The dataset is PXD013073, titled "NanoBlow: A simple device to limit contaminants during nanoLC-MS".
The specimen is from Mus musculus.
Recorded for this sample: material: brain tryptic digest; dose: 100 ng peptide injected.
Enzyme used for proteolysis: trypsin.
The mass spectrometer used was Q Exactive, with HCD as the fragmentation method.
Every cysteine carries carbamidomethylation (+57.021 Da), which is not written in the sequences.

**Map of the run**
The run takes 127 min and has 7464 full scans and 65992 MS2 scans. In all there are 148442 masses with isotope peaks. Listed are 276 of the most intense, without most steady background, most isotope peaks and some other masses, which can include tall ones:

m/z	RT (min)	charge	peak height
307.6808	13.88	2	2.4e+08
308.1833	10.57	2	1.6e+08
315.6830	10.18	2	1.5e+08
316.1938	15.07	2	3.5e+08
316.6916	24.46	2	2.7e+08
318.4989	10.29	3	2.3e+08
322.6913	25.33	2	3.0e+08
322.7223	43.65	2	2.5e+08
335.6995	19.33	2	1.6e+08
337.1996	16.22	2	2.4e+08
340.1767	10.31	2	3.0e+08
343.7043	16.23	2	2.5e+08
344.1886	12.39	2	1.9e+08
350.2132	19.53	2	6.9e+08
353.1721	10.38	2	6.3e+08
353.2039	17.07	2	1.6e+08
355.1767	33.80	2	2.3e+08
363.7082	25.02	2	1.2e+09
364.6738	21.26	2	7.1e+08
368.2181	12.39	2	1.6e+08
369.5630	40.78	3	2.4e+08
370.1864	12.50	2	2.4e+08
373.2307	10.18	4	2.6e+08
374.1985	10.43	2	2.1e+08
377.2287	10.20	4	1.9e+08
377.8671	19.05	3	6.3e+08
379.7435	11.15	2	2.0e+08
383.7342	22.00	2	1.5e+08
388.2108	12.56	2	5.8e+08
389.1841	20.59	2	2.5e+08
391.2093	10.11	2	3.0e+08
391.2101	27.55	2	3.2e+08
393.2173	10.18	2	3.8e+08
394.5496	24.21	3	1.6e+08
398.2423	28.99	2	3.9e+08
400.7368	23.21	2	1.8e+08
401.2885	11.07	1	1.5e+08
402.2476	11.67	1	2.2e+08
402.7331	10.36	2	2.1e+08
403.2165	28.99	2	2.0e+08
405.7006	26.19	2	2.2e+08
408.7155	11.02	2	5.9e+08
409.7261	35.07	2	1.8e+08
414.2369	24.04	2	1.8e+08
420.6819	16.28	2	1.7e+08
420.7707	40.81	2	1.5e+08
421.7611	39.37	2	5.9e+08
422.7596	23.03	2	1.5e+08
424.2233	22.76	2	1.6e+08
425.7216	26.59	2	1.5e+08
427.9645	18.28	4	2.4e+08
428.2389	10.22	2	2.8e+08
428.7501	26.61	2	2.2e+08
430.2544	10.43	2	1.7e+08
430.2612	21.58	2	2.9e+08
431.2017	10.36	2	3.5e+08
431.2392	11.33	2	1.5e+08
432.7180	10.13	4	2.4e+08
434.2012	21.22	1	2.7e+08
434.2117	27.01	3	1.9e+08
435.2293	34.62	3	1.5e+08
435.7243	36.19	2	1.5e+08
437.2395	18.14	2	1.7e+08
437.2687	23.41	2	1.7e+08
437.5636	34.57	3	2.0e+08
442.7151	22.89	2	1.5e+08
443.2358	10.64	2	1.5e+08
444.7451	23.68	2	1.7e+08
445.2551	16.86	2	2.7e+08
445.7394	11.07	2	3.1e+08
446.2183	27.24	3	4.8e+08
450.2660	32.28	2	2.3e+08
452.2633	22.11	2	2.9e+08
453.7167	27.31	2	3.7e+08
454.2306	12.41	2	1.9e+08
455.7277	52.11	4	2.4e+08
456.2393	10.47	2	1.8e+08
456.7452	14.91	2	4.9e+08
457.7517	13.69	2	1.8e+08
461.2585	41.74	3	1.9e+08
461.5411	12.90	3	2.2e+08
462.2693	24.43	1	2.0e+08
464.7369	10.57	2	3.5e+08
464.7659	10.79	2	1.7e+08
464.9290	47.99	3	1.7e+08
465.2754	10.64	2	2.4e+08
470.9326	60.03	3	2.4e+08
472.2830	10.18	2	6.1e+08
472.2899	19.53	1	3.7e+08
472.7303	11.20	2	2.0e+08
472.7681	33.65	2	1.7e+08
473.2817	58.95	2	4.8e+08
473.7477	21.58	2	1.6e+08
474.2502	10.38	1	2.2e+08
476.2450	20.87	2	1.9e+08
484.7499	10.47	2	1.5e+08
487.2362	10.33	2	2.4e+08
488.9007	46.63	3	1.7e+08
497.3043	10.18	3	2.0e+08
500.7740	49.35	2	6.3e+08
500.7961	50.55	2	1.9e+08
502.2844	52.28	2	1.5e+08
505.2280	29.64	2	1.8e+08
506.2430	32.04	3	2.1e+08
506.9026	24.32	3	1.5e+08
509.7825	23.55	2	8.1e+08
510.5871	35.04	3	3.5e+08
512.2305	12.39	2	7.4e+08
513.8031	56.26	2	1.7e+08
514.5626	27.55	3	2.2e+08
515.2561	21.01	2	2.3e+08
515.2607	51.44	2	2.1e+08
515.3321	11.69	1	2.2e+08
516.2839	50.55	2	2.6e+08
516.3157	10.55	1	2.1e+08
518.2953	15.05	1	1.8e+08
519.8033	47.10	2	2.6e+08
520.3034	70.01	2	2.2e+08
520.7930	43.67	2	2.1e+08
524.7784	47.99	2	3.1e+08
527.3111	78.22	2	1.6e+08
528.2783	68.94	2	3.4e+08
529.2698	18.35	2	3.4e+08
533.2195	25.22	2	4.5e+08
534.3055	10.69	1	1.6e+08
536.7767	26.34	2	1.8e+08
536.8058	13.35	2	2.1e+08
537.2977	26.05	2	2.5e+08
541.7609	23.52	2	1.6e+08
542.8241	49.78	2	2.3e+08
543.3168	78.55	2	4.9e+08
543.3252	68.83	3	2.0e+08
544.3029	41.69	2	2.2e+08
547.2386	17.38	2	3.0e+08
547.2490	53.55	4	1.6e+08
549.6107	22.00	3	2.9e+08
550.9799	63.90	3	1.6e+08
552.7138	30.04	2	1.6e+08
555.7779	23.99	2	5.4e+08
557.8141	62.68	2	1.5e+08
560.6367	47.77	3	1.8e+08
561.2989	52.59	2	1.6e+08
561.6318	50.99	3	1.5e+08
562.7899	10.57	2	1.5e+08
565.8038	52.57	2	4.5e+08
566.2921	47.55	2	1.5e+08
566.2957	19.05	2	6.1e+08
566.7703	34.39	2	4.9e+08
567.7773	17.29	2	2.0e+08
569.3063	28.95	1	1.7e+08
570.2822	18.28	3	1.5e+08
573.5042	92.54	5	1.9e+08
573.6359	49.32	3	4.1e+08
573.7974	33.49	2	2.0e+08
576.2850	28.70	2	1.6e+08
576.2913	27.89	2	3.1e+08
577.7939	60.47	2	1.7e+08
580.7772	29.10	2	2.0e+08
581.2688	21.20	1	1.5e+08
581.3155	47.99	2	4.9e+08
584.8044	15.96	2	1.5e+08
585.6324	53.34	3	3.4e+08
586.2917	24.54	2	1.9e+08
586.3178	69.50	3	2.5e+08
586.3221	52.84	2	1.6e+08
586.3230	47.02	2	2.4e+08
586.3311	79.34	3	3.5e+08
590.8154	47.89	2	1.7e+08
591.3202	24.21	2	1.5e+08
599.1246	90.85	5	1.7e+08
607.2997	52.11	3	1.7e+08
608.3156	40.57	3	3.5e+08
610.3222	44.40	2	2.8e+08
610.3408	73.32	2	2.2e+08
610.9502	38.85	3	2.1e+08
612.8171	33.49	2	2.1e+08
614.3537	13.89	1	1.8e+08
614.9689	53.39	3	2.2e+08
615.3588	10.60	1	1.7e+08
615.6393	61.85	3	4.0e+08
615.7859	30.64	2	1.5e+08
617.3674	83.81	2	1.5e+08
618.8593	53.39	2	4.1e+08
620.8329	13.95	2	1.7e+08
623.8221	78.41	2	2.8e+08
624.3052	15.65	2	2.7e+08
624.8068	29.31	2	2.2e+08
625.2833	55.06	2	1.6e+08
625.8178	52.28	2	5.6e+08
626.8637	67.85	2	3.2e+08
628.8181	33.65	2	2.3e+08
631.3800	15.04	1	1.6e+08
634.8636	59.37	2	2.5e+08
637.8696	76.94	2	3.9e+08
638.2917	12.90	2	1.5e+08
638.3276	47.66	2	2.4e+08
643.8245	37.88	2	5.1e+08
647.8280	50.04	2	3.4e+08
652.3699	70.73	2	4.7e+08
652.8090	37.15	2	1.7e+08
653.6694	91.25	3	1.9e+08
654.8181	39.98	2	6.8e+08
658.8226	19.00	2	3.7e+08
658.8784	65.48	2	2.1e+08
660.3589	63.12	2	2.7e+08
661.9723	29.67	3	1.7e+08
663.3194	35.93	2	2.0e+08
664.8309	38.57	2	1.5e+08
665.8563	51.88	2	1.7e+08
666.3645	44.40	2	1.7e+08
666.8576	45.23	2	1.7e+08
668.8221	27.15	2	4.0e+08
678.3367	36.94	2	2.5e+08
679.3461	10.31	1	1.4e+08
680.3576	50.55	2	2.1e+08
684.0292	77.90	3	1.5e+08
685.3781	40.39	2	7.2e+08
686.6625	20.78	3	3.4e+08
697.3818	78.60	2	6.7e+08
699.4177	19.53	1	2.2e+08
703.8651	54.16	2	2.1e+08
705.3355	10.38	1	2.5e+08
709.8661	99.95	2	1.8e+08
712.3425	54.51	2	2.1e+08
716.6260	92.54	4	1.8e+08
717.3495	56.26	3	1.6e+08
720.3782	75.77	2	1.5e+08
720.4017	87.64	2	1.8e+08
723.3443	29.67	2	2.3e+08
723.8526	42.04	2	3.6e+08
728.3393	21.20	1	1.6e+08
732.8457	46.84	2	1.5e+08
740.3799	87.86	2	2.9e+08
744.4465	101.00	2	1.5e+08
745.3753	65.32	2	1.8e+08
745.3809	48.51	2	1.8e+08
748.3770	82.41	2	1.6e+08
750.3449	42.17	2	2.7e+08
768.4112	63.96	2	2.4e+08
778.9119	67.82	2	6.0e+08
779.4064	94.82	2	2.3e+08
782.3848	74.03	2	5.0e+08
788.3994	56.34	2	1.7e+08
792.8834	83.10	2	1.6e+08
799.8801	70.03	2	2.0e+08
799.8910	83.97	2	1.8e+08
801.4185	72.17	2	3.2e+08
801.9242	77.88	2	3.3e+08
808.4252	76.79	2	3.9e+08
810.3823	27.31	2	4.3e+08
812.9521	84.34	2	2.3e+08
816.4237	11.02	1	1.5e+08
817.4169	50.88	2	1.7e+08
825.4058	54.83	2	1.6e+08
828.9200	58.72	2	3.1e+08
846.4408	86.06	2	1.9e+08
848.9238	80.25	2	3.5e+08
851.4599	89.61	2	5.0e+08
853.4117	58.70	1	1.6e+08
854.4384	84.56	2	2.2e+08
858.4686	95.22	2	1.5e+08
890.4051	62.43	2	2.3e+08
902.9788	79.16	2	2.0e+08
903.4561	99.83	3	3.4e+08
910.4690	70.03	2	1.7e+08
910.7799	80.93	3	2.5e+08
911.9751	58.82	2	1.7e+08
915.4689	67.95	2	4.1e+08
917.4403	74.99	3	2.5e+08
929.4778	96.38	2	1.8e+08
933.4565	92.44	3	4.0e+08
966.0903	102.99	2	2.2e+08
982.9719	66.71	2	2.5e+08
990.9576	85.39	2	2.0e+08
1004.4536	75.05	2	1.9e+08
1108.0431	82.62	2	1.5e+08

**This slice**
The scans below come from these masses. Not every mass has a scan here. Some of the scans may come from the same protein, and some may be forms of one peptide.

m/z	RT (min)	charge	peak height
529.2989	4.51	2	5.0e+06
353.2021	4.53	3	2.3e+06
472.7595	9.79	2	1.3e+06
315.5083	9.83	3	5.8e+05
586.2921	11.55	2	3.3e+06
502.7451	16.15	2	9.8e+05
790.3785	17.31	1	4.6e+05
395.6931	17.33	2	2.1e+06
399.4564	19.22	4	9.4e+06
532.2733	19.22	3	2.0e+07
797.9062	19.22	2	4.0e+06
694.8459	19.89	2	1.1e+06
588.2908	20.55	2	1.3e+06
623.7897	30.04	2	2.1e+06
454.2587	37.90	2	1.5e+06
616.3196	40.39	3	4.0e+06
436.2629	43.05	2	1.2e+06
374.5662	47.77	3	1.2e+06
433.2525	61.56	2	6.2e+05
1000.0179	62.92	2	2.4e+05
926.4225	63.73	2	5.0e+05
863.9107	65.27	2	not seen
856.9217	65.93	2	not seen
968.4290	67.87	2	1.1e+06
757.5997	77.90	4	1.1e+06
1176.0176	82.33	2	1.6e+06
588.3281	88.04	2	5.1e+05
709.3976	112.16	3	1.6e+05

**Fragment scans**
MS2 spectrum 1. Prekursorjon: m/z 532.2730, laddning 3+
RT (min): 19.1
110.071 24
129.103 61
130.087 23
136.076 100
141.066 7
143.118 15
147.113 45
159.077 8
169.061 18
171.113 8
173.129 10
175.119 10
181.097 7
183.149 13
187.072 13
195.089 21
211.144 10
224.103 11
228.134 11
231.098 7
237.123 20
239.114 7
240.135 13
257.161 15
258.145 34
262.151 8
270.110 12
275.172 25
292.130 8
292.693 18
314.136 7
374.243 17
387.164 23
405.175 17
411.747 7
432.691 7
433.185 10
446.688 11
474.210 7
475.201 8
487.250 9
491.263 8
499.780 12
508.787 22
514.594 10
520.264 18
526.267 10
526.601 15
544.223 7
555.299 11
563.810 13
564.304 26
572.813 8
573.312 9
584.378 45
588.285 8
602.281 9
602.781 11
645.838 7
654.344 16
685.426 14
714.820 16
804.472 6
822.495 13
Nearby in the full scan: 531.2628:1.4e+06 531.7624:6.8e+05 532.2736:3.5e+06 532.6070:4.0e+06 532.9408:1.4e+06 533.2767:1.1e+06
Assignments: 110.071 (immonium H); 129.103 (y1-H2O); 130.087 (y1-NH3); 136.076 (immonium Y); 147.113 (y1); 159.077 (a2); 169.061 (b2-H2O); 183.149 (internal PI-CO); 187.072 (b2); 195.089 (internal GH); 211.144 (internal PI); 228.134 (internal VQ); 239.114 (internal HT); 257.161 (y2-H2O); 258.145 (y2-NH3); 270.110 (b3-H2O); 275.172 (y2); 292.130 (internal YQ); 292.693 (y5^2); 374.243 (y3); 387.164 (b7^2); 411.747 (y7^2); 446.688 (b8-H2O^2); 499.780 (y9-H2O^2); 508.787 (y9^2); 526.267 (prec-H2O^3); 526.601 (prec-NH3^3); 563.810 (y10-H2O^2); 564.304 (y10-NH3^2); 572.813 (y10^2); 573.312 (y10^2+i); 584.378 (y5); 602.281 (b11-H2O^2); 602.781 (b11-H2O^2+i); 645.838 (y11-NH3^2); 654.344 (y11^2); 685.426 (y6); 804.472 (y7-H2O)
Peptide: EGTYQGHHTPIVQK
Match probability: 99%
Next best: -
Protein: Cytochrome c oxidase subunit 3 (mt-Co3, P00416)

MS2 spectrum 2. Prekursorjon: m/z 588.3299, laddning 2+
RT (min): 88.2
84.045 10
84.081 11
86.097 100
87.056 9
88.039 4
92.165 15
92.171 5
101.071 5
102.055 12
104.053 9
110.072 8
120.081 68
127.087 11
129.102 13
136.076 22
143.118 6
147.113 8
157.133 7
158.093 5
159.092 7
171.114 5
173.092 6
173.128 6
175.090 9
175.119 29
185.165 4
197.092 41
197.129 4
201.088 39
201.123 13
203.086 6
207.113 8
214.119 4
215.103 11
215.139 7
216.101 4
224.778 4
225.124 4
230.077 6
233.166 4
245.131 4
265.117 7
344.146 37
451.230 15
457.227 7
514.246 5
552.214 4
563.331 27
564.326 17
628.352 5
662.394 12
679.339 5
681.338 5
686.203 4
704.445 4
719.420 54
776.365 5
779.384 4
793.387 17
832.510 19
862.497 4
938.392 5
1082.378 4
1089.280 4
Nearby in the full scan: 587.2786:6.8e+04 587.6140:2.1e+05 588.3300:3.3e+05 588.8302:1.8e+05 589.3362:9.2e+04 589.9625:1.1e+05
Assignments: 84.045 (immonium E-H2O); 86.097 (immonium L/I); 102.055 (immonium E); 120.081 (immonium F); 143.118 (internal LG-CO); 158.093 (y1-NH3); 171.114 (internal LG); 173.092 (internal AE-CO); 175.119 (y1); 197.092 (b2-H2O); 201.088 (internal AE); 214.119 (internal GVG); 215.103 (b2); 344.146 (b3); 457.227 (b4); 514.246 (b5); 563.331 (y5); 662.394 (y6); 719.420 (y7); 832.510 (y8)
Peptide: (+42.01)-TAELGVGFALR
Match probability: 99%
Next best: -
Protein: Pyridoxal phosphate homeostasis protein (Plpbp, Q9Z2Y8)

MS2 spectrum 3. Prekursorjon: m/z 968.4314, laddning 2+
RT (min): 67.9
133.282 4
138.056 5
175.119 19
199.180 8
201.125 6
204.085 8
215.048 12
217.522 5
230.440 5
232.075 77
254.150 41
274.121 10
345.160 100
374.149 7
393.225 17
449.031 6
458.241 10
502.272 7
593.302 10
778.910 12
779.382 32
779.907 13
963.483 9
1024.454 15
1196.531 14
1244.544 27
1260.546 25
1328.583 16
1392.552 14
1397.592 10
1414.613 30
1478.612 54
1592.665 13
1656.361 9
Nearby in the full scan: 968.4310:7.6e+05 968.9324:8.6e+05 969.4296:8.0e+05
Assignments: 175.119 (y1); 201.125 (internal IS); 232.075 (b2); 274.121 (internal CL); 345.160 (b3); 393.225 (y3); 458.241 (b4); 593.302 (y5); 779.382 (y7); 1024.454 (y9); 1244.544 (y11); 1414.613 (y13-CH4SO); 1478.612 (y13)
Peptide: ACLISM(+15.99)GYNMGEAEFAR
Match probability: 98%
Next best: -
Protein: F-actin cross-linking protein (Actn1, A1BN54)

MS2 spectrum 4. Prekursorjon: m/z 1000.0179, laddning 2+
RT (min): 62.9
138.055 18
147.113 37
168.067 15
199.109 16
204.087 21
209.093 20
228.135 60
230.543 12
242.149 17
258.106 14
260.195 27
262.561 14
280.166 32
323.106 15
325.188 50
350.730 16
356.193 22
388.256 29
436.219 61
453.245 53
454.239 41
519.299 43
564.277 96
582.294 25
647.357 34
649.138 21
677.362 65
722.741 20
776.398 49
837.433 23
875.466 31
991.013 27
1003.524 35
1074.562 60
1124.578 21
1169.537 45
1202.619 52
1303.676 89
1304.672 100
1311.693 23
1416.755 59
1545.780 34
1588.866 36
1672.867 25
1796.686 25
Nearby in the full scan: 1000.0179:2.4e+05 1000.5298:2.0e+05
Assignments: 147.113 (y1); 199.109 (a2); 209.093 (b2-H2O); 228.135 (internal VQ); 242.149 (internal QL); 258.106 (internal EQ); 260.195 (y2); 325.188 (internal PVQ); 356.193 (internal VQQ); 388.256 (y3); 436.219 (b4-H2O); 453.245 (internal PVQQ); 519.299 (y4); 564.277 (b5-H2O); 582.294 (b5); 647.357 (y5); 677.362 (b6-H2O); 776.398 (y6); 875.466 (y7); 991.013 (prec-NH3^2); 1003.524 (y8); 1074.562 (y9); 1202.619 (y10); 1303.676 (y11); 1304.672 (y11+i); 1416.755 (y12); 1672.867 (y14)
Peptide: EPVQQLTQAQVEQMQLK with an M+1 precursor
Match probability: 90%
Next best: -
Protein: Spermidine synthase (Srm, Q64674)

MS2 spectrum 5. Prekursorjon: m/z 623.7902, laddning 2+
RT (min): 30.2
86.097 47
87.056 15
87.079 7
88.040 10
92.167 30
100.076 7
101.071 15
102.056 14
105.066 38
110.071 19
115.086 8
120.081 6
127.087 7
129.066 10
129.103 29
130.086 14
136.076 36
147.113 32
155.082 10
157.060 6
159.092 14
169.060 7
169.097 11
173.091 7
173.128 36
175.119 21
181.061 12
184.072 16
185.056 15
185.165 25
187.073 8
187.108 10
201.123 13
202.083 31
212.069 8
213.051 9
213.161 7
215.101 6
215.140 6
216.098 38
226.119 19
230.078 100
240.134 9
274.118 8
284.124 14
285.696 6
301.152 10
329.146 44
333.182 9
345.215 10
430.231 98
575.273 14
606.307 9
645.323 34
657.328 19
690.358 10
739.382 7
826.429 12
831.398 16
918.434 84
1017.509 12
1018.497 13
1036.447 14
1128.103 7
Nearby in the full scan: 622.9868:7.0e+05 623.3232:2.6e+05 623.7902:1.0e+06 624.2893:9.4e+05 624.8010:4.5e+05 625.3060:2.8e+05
Assignments: 87.056 (a1); 88.040 (immonium D); 101.071 (immonium Q); 102.056 (immonium E); 127.087 (internal PG-CO); 129.103 (y1-H2O); 130.086 (y1-NH3); 147.113 (y1); 155.082 (internal PG); 159.092 (immonium W); 169.060 (internal GE-H2O); 169.097 (internal VS-H2O); 187.073 (internal GE); 187.108 (internal VS); 202.083 (a2); 212.069 (b2-H2O); 213.051 (b2-NH3); 215.101 (internal DV); 216.098 (internal SQ); 226.119 (internal QP); 230.078 (b2); 274.118 (internal SW); 284.124 (internal PGE); 301.152 (a3); 329.146 (b3); 333.182 (y3); 430.231 (y4); 645.323 (y6); 831.398 (y7); 918.434 (y8); 1017.509 (y9)
Peptide: NDVSWSQPGEK
Match probability: 99%
Next best: -
Protein: Phosphatidylinositol-binding clathrin assembly protein (Picalm, Q7M6Y3)

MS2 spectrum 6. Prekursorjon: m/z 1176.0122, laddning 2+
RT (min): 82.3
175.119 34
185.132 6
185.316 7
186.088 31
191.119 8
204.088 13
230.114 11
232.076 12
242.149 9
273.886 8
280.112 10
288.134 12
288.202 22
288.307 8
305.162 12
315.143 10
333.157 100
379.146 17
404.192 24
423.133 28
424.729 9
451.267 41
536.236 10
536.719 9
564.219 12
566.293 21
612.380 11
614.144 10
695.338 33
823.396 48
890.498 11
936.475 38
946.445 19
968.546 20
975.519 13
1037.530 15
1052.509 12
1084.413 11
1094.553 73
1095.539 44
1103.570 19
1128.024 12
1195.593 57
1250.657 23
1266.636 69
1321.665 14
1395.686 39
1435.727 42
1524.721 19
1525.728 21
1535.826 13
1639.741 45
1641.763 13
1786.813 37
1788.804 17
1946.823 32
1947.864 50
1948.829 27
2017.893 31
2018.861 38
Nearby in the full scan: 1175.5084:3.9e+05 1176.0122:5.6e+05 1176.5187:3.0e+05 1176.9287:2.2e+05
Assignments: 175.119 (y1); 186.088 (b2); 230.114 (internal ATG); 232.076 (internal AC); 242.149 (internal IQ); 288.202 (y2); 305.162 (a3); 315.143 (b3-H2O); 333.157 (b3); 379.146 (internal FAC); 404.192 (b4); 423.133 (internal CFD); 451.267 (y3); 564.219 (b5); 566.293 (y4); 695.338 (y5); 823.396 (y6); 936.475 (y7); 1037.530 (y8); 1084.413 (b9); 1094.553 (y9); 1195.593 (y10); 1266.636 (y11); 1395.686 (y12); 1524.721 (y13); 1525.728 (y13+i); 1639.741 (y14); 1786.813 (y15); 1946.823 (y16); 2017.893 (y17)
Peptide: NAFACFDEEATGTIQEDYLR with an M+1 precursor
Match probability: 40%
Next best: -
Protein: Myosin regulatory light chain 12B (Myl12b, Q3THE2), if the peptide is right

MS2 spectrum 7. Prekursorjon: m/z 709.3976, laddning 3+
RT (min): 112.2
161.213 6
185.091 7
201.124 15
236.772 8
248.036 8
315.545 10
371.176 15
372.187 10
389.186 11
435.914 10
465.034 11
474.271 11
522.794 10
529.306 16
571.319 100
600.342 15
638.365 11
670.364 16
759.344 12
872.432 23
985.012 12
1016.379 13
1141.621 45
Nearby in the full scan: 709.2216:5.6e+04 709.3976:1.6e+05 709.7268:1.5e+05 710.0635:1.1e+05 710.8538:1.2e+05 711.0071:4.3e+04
Assignments: 371.176 (b4-H2O); 389.186 (b4); 474.271 (y8^2); 522.794 (y9^2); 571.319 (y10^2); 670.364 (b7); 872.432 (b9); 1141.621 (y10)
Peptide: IGM(+15.99)AIPAMAIPPVIMNTLEK
Match probability: 90%
Next best: -
Protein: Sideroflexin-3 (Sfxn3, Q91V61)

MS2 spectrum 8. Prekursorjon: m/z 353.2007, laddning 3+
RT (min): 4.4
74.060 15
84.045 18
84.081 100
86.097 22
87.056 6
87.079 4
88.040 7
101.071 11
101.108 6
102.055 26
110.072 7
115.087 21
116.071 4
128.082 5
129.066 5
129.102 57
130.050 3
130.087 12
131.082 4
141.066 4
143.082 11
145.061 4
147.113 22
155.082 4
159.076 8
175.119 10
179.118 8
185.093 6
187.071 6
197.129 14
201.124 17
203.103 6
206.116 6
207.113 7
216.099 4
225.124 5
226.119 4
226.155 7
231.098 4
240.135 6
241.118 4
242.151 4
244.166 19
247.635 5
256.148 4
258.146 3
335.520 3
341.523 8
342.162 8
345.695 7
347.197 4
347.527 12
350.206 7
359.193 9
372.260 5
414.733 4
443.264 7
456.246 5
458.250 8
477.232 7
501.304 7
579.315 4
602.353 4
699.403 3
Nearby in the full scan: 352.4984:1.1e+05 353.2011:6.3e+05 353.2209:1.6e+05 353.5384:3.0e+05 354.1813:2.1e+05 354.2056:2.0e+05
Assignments: 74.060 (y1^2); 84.045 (immonium E-H2O); 84.081 (immonium K-NH3); 101.108 (a1); 102.055 (immonium E); 129.102 (y1-H2O); 130.087 (y1-NH3); 147.113 (y1); 226.155 (y2-H2O); 240.135 (b2-H2O); 241.118 (b2-NH3); 242.151 (y4-H2O^2); 244.166 (y2); 258.146 (b2); 347.197 (prec-H2O^3); 347.527 (prec-NH3^3); 350.206 (y6^2); 359.193 (b3); 372.260 (y3); 456.246 (b4); 501.304 (y4); 602.353 (y5); 699.403 (y6)
Peptide: KETPTEKPK
Match probability: 99%
Next best: -
Protein: Neurofilament heavy polypeptide (Nefh, P19246)

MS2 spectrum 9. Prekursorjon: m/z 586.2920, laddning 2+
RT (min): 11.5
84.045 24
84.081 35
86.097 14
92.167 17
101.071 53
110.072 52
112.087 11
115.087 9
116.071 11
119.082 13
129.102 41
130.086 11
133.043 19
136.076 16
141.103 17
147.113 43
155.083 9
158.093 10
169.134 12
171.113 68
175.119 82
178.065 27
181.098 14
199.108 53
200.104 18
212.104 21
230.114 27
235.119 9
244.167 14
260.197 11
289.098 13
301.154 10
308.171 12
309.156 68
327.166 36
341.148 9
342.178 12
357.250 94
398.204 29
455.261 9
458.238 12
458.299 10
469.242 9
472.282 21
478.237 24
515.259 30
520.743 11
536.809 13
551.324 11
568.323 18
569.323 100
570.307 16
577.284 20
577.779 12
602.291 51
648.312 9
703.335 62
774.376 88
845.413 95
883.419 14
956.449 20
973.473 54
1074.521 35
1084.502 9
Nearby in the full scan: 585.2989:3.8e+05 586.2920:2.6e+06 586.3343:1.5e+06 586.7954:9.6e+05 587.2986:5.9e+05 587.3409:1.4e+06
Assignments: 84.045 (immonium E-H2O); 101.071 (immonium Q); 112.087 (immonium R-NH3); 155.083 (internal GP); 158.093 (y1-NH3); 171.113 (a2); 175.119 (y1); 181.098 (b2-H2O); 199.108 (b2); 200.104 (internal QA); 212.104 (internal GGP); 230.114 (internal TQ); 301.154 (internal TQA); 309.156 (b3-H2O); 327.166 (b3); 341.148 (internal GGPE); 398.204 (b4); 458.238 (y4); 469.242 (b5); 478.237 (y10-H2O^2); 515.259 (y5); 577.284 (prec-H2O^2); 577.779 (prec-NH3^2); 602.291 (y6); 703.335 (y7); 774.376 (y8); 845.413 (y9); 956.449 (y10-NH3); 973.473 (y10); 1074.521 (y11)
Peptide: PTQAATSGGPER
Match probability: 99%
Next best: -
Protein: Capping protein inhibiting regulator of actin like (Cracdl, E9Q3M9)

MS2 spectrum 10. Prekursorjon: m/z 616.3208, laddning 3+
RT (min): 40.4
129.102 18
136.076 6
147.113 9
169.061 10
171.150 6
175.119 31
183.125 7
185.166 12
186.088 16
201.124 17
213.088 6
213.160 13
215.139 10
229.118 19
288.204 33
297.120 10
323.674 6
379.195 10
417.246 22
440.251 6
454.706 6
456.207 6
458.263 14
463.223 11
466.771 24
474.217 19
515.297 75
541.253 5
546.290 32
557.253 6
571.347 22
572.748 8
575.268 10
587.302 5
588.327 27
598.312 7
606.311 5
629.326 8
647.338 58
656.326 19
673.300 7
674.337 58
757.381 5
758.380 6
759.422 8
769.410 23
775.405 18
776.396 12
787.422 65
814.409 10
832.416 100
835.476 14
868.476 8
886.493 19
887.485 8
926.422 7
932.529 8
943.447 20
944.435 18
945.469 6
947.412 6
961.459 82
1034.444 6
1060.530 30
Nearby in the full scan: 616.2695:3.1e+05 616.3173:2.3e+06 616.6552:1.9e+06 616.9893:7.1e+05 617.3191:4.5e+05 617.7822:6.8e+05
Assignments: 175.119 (y1); 185.166 (internal VI-CO); 186.088 (internal GQ); 201.124 (internal TV); 213.160 (internal VI); 229.118 (internal VE); 288.204 (y2); 379.195 (y6-H2O^2); 417.246 (y3); 456.207 (b4-H2O); 458.263 (internal KETV); 474.217 (b4); 546.290 (y4); 557.253 (b5-H2O); 575.268 (b5); 629.326 (y5-H2O); 647.338 (y5); 656.326 (b6-H2O); 674.337 (b6); 757.381 (y6-H2O); 759.422 (a7); 769.410 (b7-H2O); 787.422 (b7); 814.409 (y7-H2O); 832.416 (y7); 868.476 (b8-H2O); 886.493 (b8); 943.447 (y8-H2O); 944.435 (y8-NH3); 961.459 (y8); 1060.530 (y9)
Peptide: SEKETVIVEGQTEEIR
Match probability: 99%
Next best: -
Protein: Neurofilament heavy polypeptide (Nefh, P19246)

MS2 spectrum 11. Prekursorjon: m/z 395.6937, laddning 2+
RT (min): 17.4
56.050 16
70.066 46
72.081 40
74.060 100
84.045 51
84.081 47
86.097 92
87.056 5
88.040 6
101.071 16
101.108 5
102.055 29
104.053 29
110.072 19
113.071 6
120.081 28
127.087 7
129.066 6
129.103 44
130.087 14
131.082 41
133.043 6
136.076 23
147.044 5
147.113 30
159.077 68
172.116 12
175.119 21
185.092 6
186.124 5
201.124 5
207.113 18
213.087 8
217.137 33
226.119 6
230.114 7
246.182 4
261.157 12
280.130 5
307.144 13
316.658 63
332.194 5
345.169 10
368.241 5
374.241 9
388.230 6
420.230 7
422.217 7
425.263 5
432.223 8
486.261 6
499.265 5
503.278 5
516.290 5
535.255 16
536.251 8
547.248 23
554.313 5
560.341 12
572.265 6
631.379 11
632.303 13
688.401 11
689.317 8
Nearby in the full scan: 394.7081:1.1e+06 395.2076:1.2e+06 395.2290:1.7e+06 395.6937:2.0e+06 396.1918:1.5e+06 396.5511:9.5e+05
Assignments: 70.066 (immonium P); 74.060 (a1); 84.081 (immonium K-NH3); 86.097 (immonium L/I); 88.040 (immonium D); 101.108 (immonium K); 129.103 (y1-H2O); 130.087 (y1-NH3); 131.082 (a2); 133.043 (immonium C(cam)); 147.113 (y1); 159.077 (b2); 185.092 (internal PD-CO); 213.087 (internal PD); 307.144 (y2); 316.658 (y5^2); 345.169 (y6^2); 420.230 (y3); 535.255 (y4); 632.303 (y5)
Peptide: TGPDLCK
Match probability: 99%
Next best: -
Protein: a variant or close relative of Versican core protein (Vcan, Q62059)
Probable second peptide in the scan: TGASVLNK/2 at m/z 395.23, with 230.114 (b3); 261.157 (y2); 374.241 (y3); 560.341 (y5); 631.379 (y6); 688.401 (y7)

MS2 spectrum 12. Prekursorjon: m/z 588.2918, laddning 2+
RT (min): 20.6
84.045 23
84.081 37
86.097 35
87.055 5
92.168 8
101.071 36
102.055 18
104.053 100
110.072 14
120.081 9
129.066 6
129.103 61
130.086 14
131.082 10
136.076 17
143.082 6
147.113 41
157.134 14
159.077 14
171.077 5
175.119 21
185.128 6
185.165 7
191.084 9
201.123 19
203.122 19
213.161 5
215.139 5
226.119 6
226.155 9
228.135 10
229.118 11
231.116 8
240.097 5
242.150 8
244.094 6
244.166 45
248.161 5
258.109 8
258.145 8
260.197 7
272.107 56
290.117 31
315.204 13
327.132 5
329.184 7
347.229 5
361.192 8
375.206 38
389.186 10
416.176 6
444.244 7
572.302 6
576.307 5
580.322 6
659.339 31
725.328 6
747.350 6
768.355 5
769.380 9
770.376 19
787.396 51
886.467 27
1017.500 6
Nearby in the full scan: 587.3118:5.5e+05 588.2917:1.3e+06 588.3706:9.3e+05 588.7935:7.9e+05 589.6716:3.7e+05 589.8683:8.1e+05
Assignments: 84.045 (immonium E-H2O); 84.081 (immonium K-NH3); 101.071 (immonium Q); 102.055 (immonium E); 104.053 (immonium M); 129.103 (y1-H2O); 130.086 (y1-NH3); 131.082 (a2); 147.113 (y1); 159.077 (b2); 203.122 (internal MV-CO); 226.155 (y2-H2O); 228.135 (internal VQ); 231.116 (internal MV); 240.097 (internal QE-H2O); 244.166 (y2); 258.109 (internal QE); 272.107 (b3-H2O); 290.117 (b3); 315.204 (y3); 361.192 (a4); 389.186 (b4); 416.176 (internal SQEA); 444.244 (y4); 572.302 (y5); 659.339 (y6); 769.380 (y7-H2O); 770.376 (y7-NH3); 787.396 (y7); 886.467 (y8); 1017.500 (y9)
Peptide: ASMVQSQEAPK
Match probability: 99%
Next best: -
Protein: Ribosome-binding protein 1 (Rrbp1, Q99PL5)

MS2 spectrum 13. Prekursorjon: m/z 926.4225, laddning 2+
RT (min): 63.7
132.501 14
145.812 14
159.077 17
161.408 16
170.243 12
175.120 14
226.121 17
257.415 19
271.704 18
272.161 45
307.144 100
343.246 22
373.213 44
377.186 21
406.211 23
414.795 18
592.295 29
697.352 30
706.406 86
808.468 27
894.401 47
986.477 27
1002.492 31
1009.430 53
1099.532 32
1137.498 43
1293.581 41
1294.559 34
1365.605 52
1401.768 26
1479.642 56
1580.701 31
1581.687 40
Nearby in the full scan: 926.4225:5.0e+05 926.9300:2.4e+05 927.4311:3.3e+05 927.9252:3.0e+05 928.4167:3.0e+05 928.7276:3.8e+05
Assignments: 159.077 (b2); 272.161 (b3); 307.144 (y2); 373.213 (b4); 406.211 (y3); 592.295 (y4); 697.352 (b8-H2O); 894.401 (y7); 1009.430 (y8); 1137.498 (y9); 1293.581 (y11); 1479.642 (y13); 1580.701 (y14)
Peptide: SALTGEGVQDGMNWVCK
Match probability: 99%
Next best: -
Protein: ADP-ribosylation factor-like protein 3 (Arl3, Q9WUL7)

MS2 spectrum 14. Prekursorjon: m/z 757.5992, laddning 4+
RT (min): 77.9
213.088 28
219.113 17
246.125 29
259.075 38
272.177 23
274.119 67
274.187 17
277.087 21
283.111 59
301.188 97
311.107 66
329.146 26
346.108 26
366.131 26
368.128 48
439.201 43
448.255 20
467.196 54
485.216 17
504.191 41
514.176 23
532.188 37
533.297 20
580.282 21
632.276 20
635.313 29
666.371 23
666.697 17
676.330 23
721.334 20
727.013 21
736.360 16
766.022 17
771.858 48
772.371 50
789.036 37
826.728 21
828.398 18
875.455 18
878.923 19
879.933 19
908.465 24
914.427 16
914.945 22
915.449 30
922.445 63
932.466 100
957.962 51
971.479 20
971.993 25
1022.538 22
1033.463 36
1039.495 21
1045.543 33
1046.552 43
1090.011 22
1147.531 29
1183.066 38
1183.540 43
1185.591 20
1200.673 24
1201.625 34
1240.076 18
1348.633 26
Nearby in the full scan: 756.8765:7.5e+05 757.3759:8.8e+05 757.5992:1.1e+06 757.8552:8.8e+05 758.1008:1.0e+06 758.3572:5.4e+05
Assignments: 213.088 (b2-CH4SO); 259.075 (b2-H2O); 277.087 (b2); 346.108 (b3-H2O); 532.188 (b4-H2O); 635.313 (y6); 727.013 (y20^3); 771.858 (y14^2); 772.371 (y7); 789.036 (y22^3); 826.728 (y23^3); 828.398 (y15^2); 878.923 (y16^2); 922.445 (y17^2); 957.962 (y18^2); 1039.495 (y19^2); 1090.011 (y20^2); 1147.531 (y21^2); 1183.066 (y22^2); 1185.591 (y11); 1348.633 (y12)
Peptide: EM(+15.99)SWIADTYASTIGHYDINAHACVTGK
Match probability: 99%
Next best: -
Protein: Glutamate dehydrogenase 1, mitochondrial (Glud1, P26443)

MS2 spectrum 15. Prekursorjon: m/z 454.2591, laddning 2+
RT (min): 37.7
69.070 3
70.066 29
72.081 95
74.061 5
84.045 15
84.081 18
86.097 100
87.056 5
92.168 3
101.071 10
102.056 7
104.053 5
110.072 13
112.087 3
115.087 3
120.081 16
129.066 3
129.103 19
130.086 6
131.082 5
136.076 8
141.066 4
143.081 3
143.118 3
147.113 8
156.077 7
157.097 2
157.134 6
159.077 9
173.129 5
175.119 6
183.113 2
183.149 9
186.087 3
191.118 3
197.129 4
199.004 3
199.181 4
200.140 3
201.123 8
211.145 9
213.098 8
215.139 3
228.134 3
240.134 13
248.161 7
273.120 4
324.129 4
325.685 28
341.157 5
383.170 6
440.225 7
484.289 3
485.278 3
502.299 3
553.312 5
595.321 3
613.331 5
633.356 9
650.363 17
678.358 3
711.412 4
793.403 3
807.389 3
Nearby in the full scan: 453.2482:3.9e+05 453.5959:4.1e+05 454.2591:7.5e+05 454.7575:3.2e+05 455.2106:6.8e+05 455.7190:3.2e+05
Assignments: 70.066 (immonium P); 72.081 (immonium V); 84.045 (immonium Q-NH3); 86.097 (immonium L/I); 101.071 (immonium Q); 110.072 (immonium H); 131.082 (a2); 141.066 (b2-H2O); 156.077 (y1); 159.077 (b2); 183.149 (internal PL-CO); 186.087 (internal QG); 197.129 (internal VP); 200.140 (internal VQ-CO); 211.145 (internal PL); 213.098 (y2); 228.134 (internal VQ); 240.134 (b3-H2O); 324.129 (y3-NH3); 325.685 (y6^2); 341.157 (y3); 440.225 (y4); 553.312 (y5); 650.363 (y6)
Peptide: ASVPLVQGH
Match probability: 99%
Next best: -
Protein: Pyridoxal phosphate homeostasis protein (Plpbp, Q9Z2Y8)

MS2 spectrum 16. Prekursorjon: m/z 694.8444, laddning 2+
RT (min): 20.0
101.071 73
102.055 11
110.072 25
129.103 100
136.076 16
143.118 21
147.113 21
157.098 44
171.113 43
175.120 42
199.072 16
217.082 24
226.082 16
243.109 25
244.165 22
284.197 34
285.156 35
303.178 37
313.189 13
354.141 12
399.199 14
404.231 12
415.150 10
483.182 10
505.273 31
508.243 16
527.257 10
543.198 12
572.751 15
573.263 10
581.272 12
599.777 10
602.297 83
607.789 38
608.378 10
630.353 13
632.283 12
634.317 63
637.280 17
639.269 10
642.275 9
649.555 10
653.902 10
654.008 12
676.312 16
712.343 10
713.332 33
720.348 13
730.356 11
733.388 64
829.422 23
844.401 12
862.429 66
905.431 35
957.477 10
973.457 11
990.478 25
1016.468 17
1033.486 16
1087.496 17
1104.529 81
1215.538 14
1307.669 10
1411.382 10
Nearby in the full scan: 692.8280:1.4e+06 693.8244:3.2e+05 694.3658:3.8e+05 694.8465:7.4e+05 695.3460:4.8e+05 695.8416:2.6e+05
Assignments: 101.071 (immonium Q); 102.055 (immonium E); 129.103 (a2); 157.098 (b2); 175.120 (y1); 243.109 (internal QN); 285.156 (b3); 303.178 (y3); 399.199 (b4); 404.231 (y4); 505.273 (y5); 527.257 (b5); 607.789 (y11-H2O^2); 634.317 (y6); 639.269 (b6-NH3); 733.388 (y7); 862.429 (y8); 973.457 (y9-NH3); 990.478 (y9); 1087.496 (y10-NH3); 1104.529 (y10)
Peptide: GVQNQEVETTGAR
Match probability: 99%
Next best: -
Protein: BTB/POZ domain-containing protein 8 (Btbd8, D3YUB6)

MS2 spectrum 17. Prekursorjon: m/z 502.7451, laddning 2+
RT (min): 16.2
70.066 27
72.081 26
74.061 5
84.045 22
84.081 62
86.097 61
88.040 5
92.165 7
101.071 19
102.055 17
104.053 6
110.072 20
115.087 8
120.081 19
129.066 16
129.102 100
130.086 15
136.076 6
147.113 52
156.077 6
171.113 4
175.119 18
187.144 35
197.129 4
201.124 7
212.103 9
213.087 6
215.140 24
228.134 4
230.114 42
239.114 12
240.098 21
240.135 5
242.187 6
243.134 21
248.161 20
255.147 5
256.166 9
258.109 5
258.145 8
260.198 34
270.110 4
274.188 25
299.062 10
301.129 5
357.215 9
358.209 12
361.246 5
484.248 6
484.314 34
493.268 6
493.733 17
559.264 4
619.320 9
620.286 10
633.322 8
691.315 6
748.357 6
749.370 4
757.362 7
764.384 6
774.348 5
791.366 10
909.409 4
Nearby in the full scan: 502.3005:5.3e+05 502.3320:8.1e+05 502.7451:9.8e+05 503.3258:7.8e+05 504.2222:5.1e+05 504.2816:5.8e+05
Assignments: 70.066 (immonium P); 84.045 (immonium E-H2O); 84.081 (immonium K-NH3); 101.071 (a1); 102.055 (immonium E); 120.081 (immonium F); 212.103 (y2-H2O); 213.087 (y2-NH3); 230.114 (y2); 239.114 (b2-H2O); 240.098 (b2-NH3); 358.209 (y3); 493.733 (prec-H2O^2); 619.320 (y6); 748.357 (y7); 757.362 (b7-H2O)
Peptide: QQEGGFKPN
Match probability: 80%
Next best: -
Protein: Paraspeckle component 1 (Pspc1, Q8R326), if the peptide is right

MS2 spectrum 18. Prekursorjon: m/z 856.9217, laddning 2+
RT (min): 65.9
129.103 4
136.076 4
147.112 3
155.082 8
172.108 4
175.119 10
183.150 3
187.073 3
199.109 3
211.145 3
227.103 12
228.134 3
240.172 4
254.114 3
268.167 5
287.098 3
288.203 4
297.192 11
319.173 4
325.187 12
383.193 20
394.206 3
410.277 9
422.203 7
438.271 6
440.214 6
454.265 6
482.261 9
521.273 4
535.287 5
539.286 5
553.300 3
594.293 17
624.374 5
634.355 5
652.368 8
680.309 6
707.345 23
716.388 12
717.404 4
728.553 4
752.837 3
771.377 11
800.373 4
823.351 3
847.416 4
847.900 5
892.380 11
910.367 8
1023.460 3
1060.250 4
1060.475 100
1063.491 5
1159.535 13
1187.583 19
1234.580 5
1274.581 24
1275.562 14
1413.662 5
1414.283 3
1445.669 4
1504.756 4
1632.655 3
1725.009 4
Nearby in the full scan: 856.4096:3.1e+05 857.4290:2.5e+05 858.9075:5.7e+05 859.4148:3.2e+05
Assignments: 175.119 (y1); 187.073 (b2); 319.173 (y3); 594.293 (y11^2); 707.345 (y13^2); 716.388 (y6); 847.900 (prec-H2O^2); 1187.583 (y11); 1413.662 (y13)
Peptide: EGLPEPSDATHLFSGR
Match probability: 90%
Next best: -
Protein: Disintegrin and metalloproteinase domain-containing protein 11 (Adam11, Q9R1V4)

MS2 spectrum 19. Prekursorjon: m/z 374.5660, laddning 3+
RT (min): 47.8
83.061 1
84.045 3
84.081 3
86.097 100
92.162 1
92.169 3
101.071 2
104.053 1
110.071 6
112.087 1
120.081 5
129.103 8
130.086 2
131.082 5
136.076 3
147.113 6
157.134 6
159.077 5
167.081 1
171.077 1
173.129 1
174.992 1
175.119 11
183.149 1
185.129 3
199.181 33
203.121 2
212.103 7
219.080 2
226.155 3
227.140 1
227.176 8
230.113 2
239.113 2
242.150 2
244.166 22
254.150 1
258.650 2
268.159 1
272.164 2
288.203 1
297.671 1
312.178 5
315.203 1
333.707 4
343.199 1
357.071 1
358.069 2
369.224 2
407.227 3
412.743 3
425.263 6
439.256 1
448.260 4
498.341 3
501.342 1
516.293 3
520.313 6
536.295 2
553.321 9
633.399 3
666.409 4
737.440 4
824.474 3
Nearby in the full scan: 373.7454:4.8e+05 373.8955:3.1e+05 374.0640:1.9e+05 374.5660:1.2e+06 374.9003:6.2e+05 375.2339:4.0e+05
Assignments: 84.045 (immonium Q-NH3); 86.097 (immonium L/I); 101.071 (immonium Q); 110.071 (immonium H); 112.087 (immonium R-NH3); 131.082 (internal AS-CO); 157.134 (internal LA-CO); 159.077 (internal AS); 175.119 (y1); 185.129 (internal LA); 199.181 (a2); 212.103 (internal ASA-H2O); 227.176 (b2); 230.113 (internal ASA); 242.150 (internal LQ); 312.178 (y2); 333.707 (y5^2); 343.199 (internal LASA); 369.224 (y6^2); 412.743 (y7^2); 425.263 (y3); 439.256 (y8-H2O^2); 448.260 (y8^2); 536.295 (y4-NH3); 553.321 (y4); 666.409 (y5); 737.440 (y6); 824.474 (y7)
Peptide: LLASALQIHR
Match probability: 99%
Next best: -
Protein: Ectonucleoside triphosphate diphosphohydrolase 2 (Entpd2, O55026)

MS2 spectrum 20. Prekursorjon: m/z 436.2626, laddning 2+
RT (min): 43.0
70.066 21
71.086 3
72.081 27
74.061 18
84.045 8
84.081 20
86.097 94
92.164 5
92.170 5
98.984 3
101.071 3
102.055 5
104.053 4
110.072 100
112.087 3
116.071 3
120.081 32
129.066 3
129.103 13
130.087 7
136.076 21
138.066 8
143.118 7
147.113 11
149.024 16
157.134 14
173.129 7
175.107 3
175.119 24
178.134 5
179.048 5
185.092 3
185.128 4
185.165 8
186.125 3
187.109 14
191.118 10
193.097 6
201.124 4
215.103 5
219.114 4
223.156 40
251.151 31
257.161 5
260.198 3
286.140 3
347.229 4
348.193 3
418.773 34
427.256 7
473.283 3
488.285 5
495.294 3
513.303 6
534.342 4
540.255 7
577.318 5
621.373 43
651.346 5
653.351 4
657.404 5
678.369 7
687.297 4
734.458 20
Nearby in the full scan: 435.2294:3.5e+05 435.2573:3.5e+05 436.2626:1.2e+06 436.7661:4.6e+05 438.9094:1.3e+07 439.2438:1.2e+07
Assignments: 72.081 (immonium V); 86.097 (immonium L/I); 110.072 (immonium H); 112.087 (immonium R-NH3); 120.081 (immonium F); 173.129 (internal LS-CO); 175.119 (y1); 201.124 (internal LS); 223.156 (a2); 251.151 (b2); 257.161 (y2-NH3); 348.193 (internal LSF); 427.256 (prec-H2O^2); 534.342 (y4); 621.373 (y5); 734.458 (y6)
Peptide: HLSFIVR
Match probability: 98%
Next best: -
Protein: Ubiquitin carboxyl-terminal hydrolase 9X (Usp9x, P70398)

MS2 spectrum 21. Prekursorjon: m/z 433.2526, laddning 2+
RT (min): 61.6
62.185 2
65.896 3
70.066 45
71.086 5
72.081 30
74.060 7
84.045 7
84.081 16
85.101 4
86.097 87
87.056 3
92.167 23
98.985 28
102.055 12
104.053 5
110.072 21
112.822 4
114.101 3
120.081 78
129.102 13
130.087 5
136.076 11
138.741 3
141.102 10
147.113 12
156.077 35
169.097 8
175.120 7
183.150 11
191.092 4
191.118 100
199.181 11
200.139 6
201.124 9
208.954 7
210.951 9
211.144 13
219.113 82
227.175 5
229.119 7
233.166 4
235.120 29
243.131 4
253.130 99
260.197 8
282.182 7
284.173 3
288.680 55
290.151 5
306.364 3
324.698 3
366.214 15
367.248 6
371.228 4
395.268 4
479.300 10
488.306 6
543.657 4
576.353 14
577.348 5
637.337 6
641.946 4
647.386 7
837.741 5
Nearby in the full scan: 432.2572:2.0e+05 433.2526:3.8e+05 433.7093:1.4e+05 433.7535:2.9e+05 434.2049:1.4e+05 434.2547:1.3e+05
Assignments: 70.066 (immonium P); 86.097 (immonium L/I); 110.072 (immonium H); 120.081 (immonium F); 141.102 (internal AP-CO); 156.077 (y1); 169.097 (internal AP); 183.150 (internal PI-CO); 191.118 (a2); 199.181 (internal IL-CO); 211.144 (internal PI); 219.113 (b2); 227.175 (internal IL); 235.120 (y2-H2O); 253.130 (y2); 282.182 (internal API); 288.680 (y5^2); 290.151 (b3); 366.214 (y3); 395.268 (internal APIL); 479.300 (y4); 576.353 (y5); 647.386 (y6)
Peptide: AFAPILPH
Match probability: 99%
Next best: -
Protein: Isoleucine--tRNA ligase, mitochondrial (Iars2, Q8BIJ6)

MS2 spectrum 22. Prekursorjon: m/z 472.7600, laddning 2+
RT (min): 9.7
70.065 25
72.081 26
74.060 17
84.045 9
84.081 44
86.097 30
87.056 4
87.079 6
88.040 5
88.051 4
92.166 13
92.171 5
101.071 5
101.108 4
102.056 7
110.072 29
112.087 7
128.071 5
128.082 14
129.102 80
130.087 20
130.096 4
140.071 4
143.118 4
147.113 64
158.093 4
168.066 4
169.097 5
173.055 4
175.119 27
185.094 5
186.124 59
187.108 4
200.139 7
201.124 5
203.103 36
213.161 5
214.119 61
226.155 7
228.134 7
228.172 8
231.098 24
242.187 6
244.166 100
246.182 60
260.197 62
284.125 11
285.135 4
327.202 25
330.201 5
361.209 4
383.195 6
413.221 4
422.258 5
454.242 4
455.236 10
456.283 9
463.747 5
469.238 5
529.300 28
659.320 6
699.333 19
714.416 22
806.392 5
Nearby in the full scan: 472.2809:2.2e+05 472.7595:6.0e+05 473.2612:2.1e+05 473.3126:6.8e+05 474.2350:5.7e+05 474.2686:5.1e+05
Assignments: 70.065 (immonium P); 72.081 (immonium V); 74.060 (a1); 84.045 (immonium E-H2O); 84.081 (immonium K-NH3); 88.040 (immonium D); 101.108 (immonium K); 102.056 (immonium E); 129.102 (y1-H2O); 130.087 (y1-NH3); 147.113 (y1); 203.103 (a2); 228.172 (y2-H2O); 231.098 (b2); 246.182 (y2); 284.125 (internal PAD); 361.209 (y3); 383.195 (internal PADV); 463.747 (prec-H2O^2); 529.300 (y5); 699.333 (b7); 714.416 (y7)
Peptide: TEGKPADVK
Match probability: 99%
Next best: -
Protein: Microtubule-associated protein 4 (Map4, P27546)

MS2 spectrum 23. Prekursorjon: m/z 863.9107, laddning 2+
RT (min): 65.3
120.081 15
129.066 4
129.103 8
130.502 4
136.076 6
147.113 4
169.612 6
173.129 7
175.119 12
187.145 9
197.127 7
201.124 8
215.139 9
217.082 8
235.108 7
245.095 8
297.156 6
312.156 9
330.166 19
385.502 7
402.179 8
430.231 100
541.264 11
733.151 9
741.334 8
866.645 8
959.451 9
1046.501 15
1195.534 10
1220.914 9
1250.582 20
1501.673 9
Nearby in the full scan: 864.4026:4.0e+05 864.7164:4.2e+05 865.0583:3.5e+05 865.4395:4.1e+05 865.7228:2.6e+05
Assignments: 120.081 (immonium F); 129.103 (y1-H2O); 147.113 (y1); 187.145 (a2); 197.127 (b2-H2O); 215.139 (b2); 217.082 (internal TD); 235.108 (internal FS); 312.156 (b3-H2O); 330.166 (b3); 402.179 (internal CQL); 430.231 (y4); 541.264 (y5-NH3); 959.451 (y8); 1046.501 (y9); 1250.582 (y11)
Peptide: LTDFGFSCQLQPGEK
Match probability: 99%
Next best: -
Protein: Phosphorylase b kinase gamma catalytic chain, skeletal muscle/heart isoform (Phkg1, P07934)

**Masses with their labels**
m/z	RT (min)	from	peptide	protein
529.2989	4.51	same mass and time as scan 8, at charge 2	KETPTEKPK	Nefh
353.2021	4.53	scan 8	KETPTEKPK	Nefh
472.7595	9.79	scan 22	TEGKPADVK	Map4
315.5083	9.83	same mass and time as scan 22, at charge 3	TEGKPADVK	Map4
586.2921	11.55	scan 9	PTQAATSGGPER	Cracdl
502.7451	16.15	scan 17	QQEGGFKPN (uncertain)	Pspc1, if the peptide is right
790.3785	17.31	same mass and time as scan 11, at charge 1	TGPDLCK	a variant or close relative of Vcan
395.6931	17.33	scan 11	TGPDLCK	a variant or close relative of Vcan
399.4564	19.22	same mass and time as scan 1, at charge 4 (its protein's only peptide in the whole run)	EGTYQGHHTPIVQK	mt-Co3 (rests on one peptide)
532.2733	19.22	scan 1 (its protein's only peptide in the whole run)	EGTYQGHHTPIVQK	mt-Co3 (rests on one peptide)
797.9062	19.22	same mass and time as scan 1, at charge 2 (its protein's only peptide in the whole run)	EGTYQGHHTPIVQK	mt-Co3 (rests on one peptide)
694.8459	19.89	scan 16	GVQNQEVETTGAR	Btbd8
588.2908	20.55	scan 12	ASMVQSQEAPK	Rrbp1
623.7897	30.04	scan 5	NDVSWSQPGEK	Picalm
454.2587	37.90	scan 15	ASVPLVQGH	Plpbp
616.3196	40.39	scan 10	SEKETVIVEGQTEEIR	Nefh
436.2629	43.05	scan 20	HLSFIVR	Usp9x
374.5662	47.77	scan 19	LLASALQIHR	Entpd2
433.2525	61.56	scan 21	AFAPILPH	Iars2
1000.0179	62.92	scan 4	EPVQQLTQAQVEQMQLK with an M+1 precursor	Srm
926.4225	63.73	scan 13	SALTGEGVQDGMNWVCK	Arl3
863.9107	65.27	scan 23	LTDFGFSCQLQPGEK	Phkg1
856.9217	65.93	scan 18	EGLPEPSDATHLFSGR	Adam11
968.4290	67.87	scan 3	ACLISM(+15.99)GYNMGEAEFAR	Actn1
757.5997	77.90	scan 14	EM(+15.99)SWIADTYASTIGHYDINAHACVTGK	Glud1
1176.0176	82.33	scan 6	NAFACFDEEATGTIQEDYLR with an M+1 precursor (only a guess)	Myl12b, if the peptide is right
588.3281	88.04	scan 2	(+42.01)-TAELGVGFALR	Plpbp
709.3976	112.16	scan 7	IGM(+15.99)AIPAMAIPPVIMNTLEK	Sfxn3

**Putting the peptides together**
- Scans 2 and 15: 2 peptides of Pyridoxal phosphate homeostasis protein (Plpbp, Q9Z2Y8). These scans cover residues 8-18 and 266-274 of its 274 residues.
- Scans 8 and 10: 2 peptides of Neurofilament heavy polypeptide (Nefh, P19246). These scans cover residues 448-463 and 937-945 of its 1090 residues.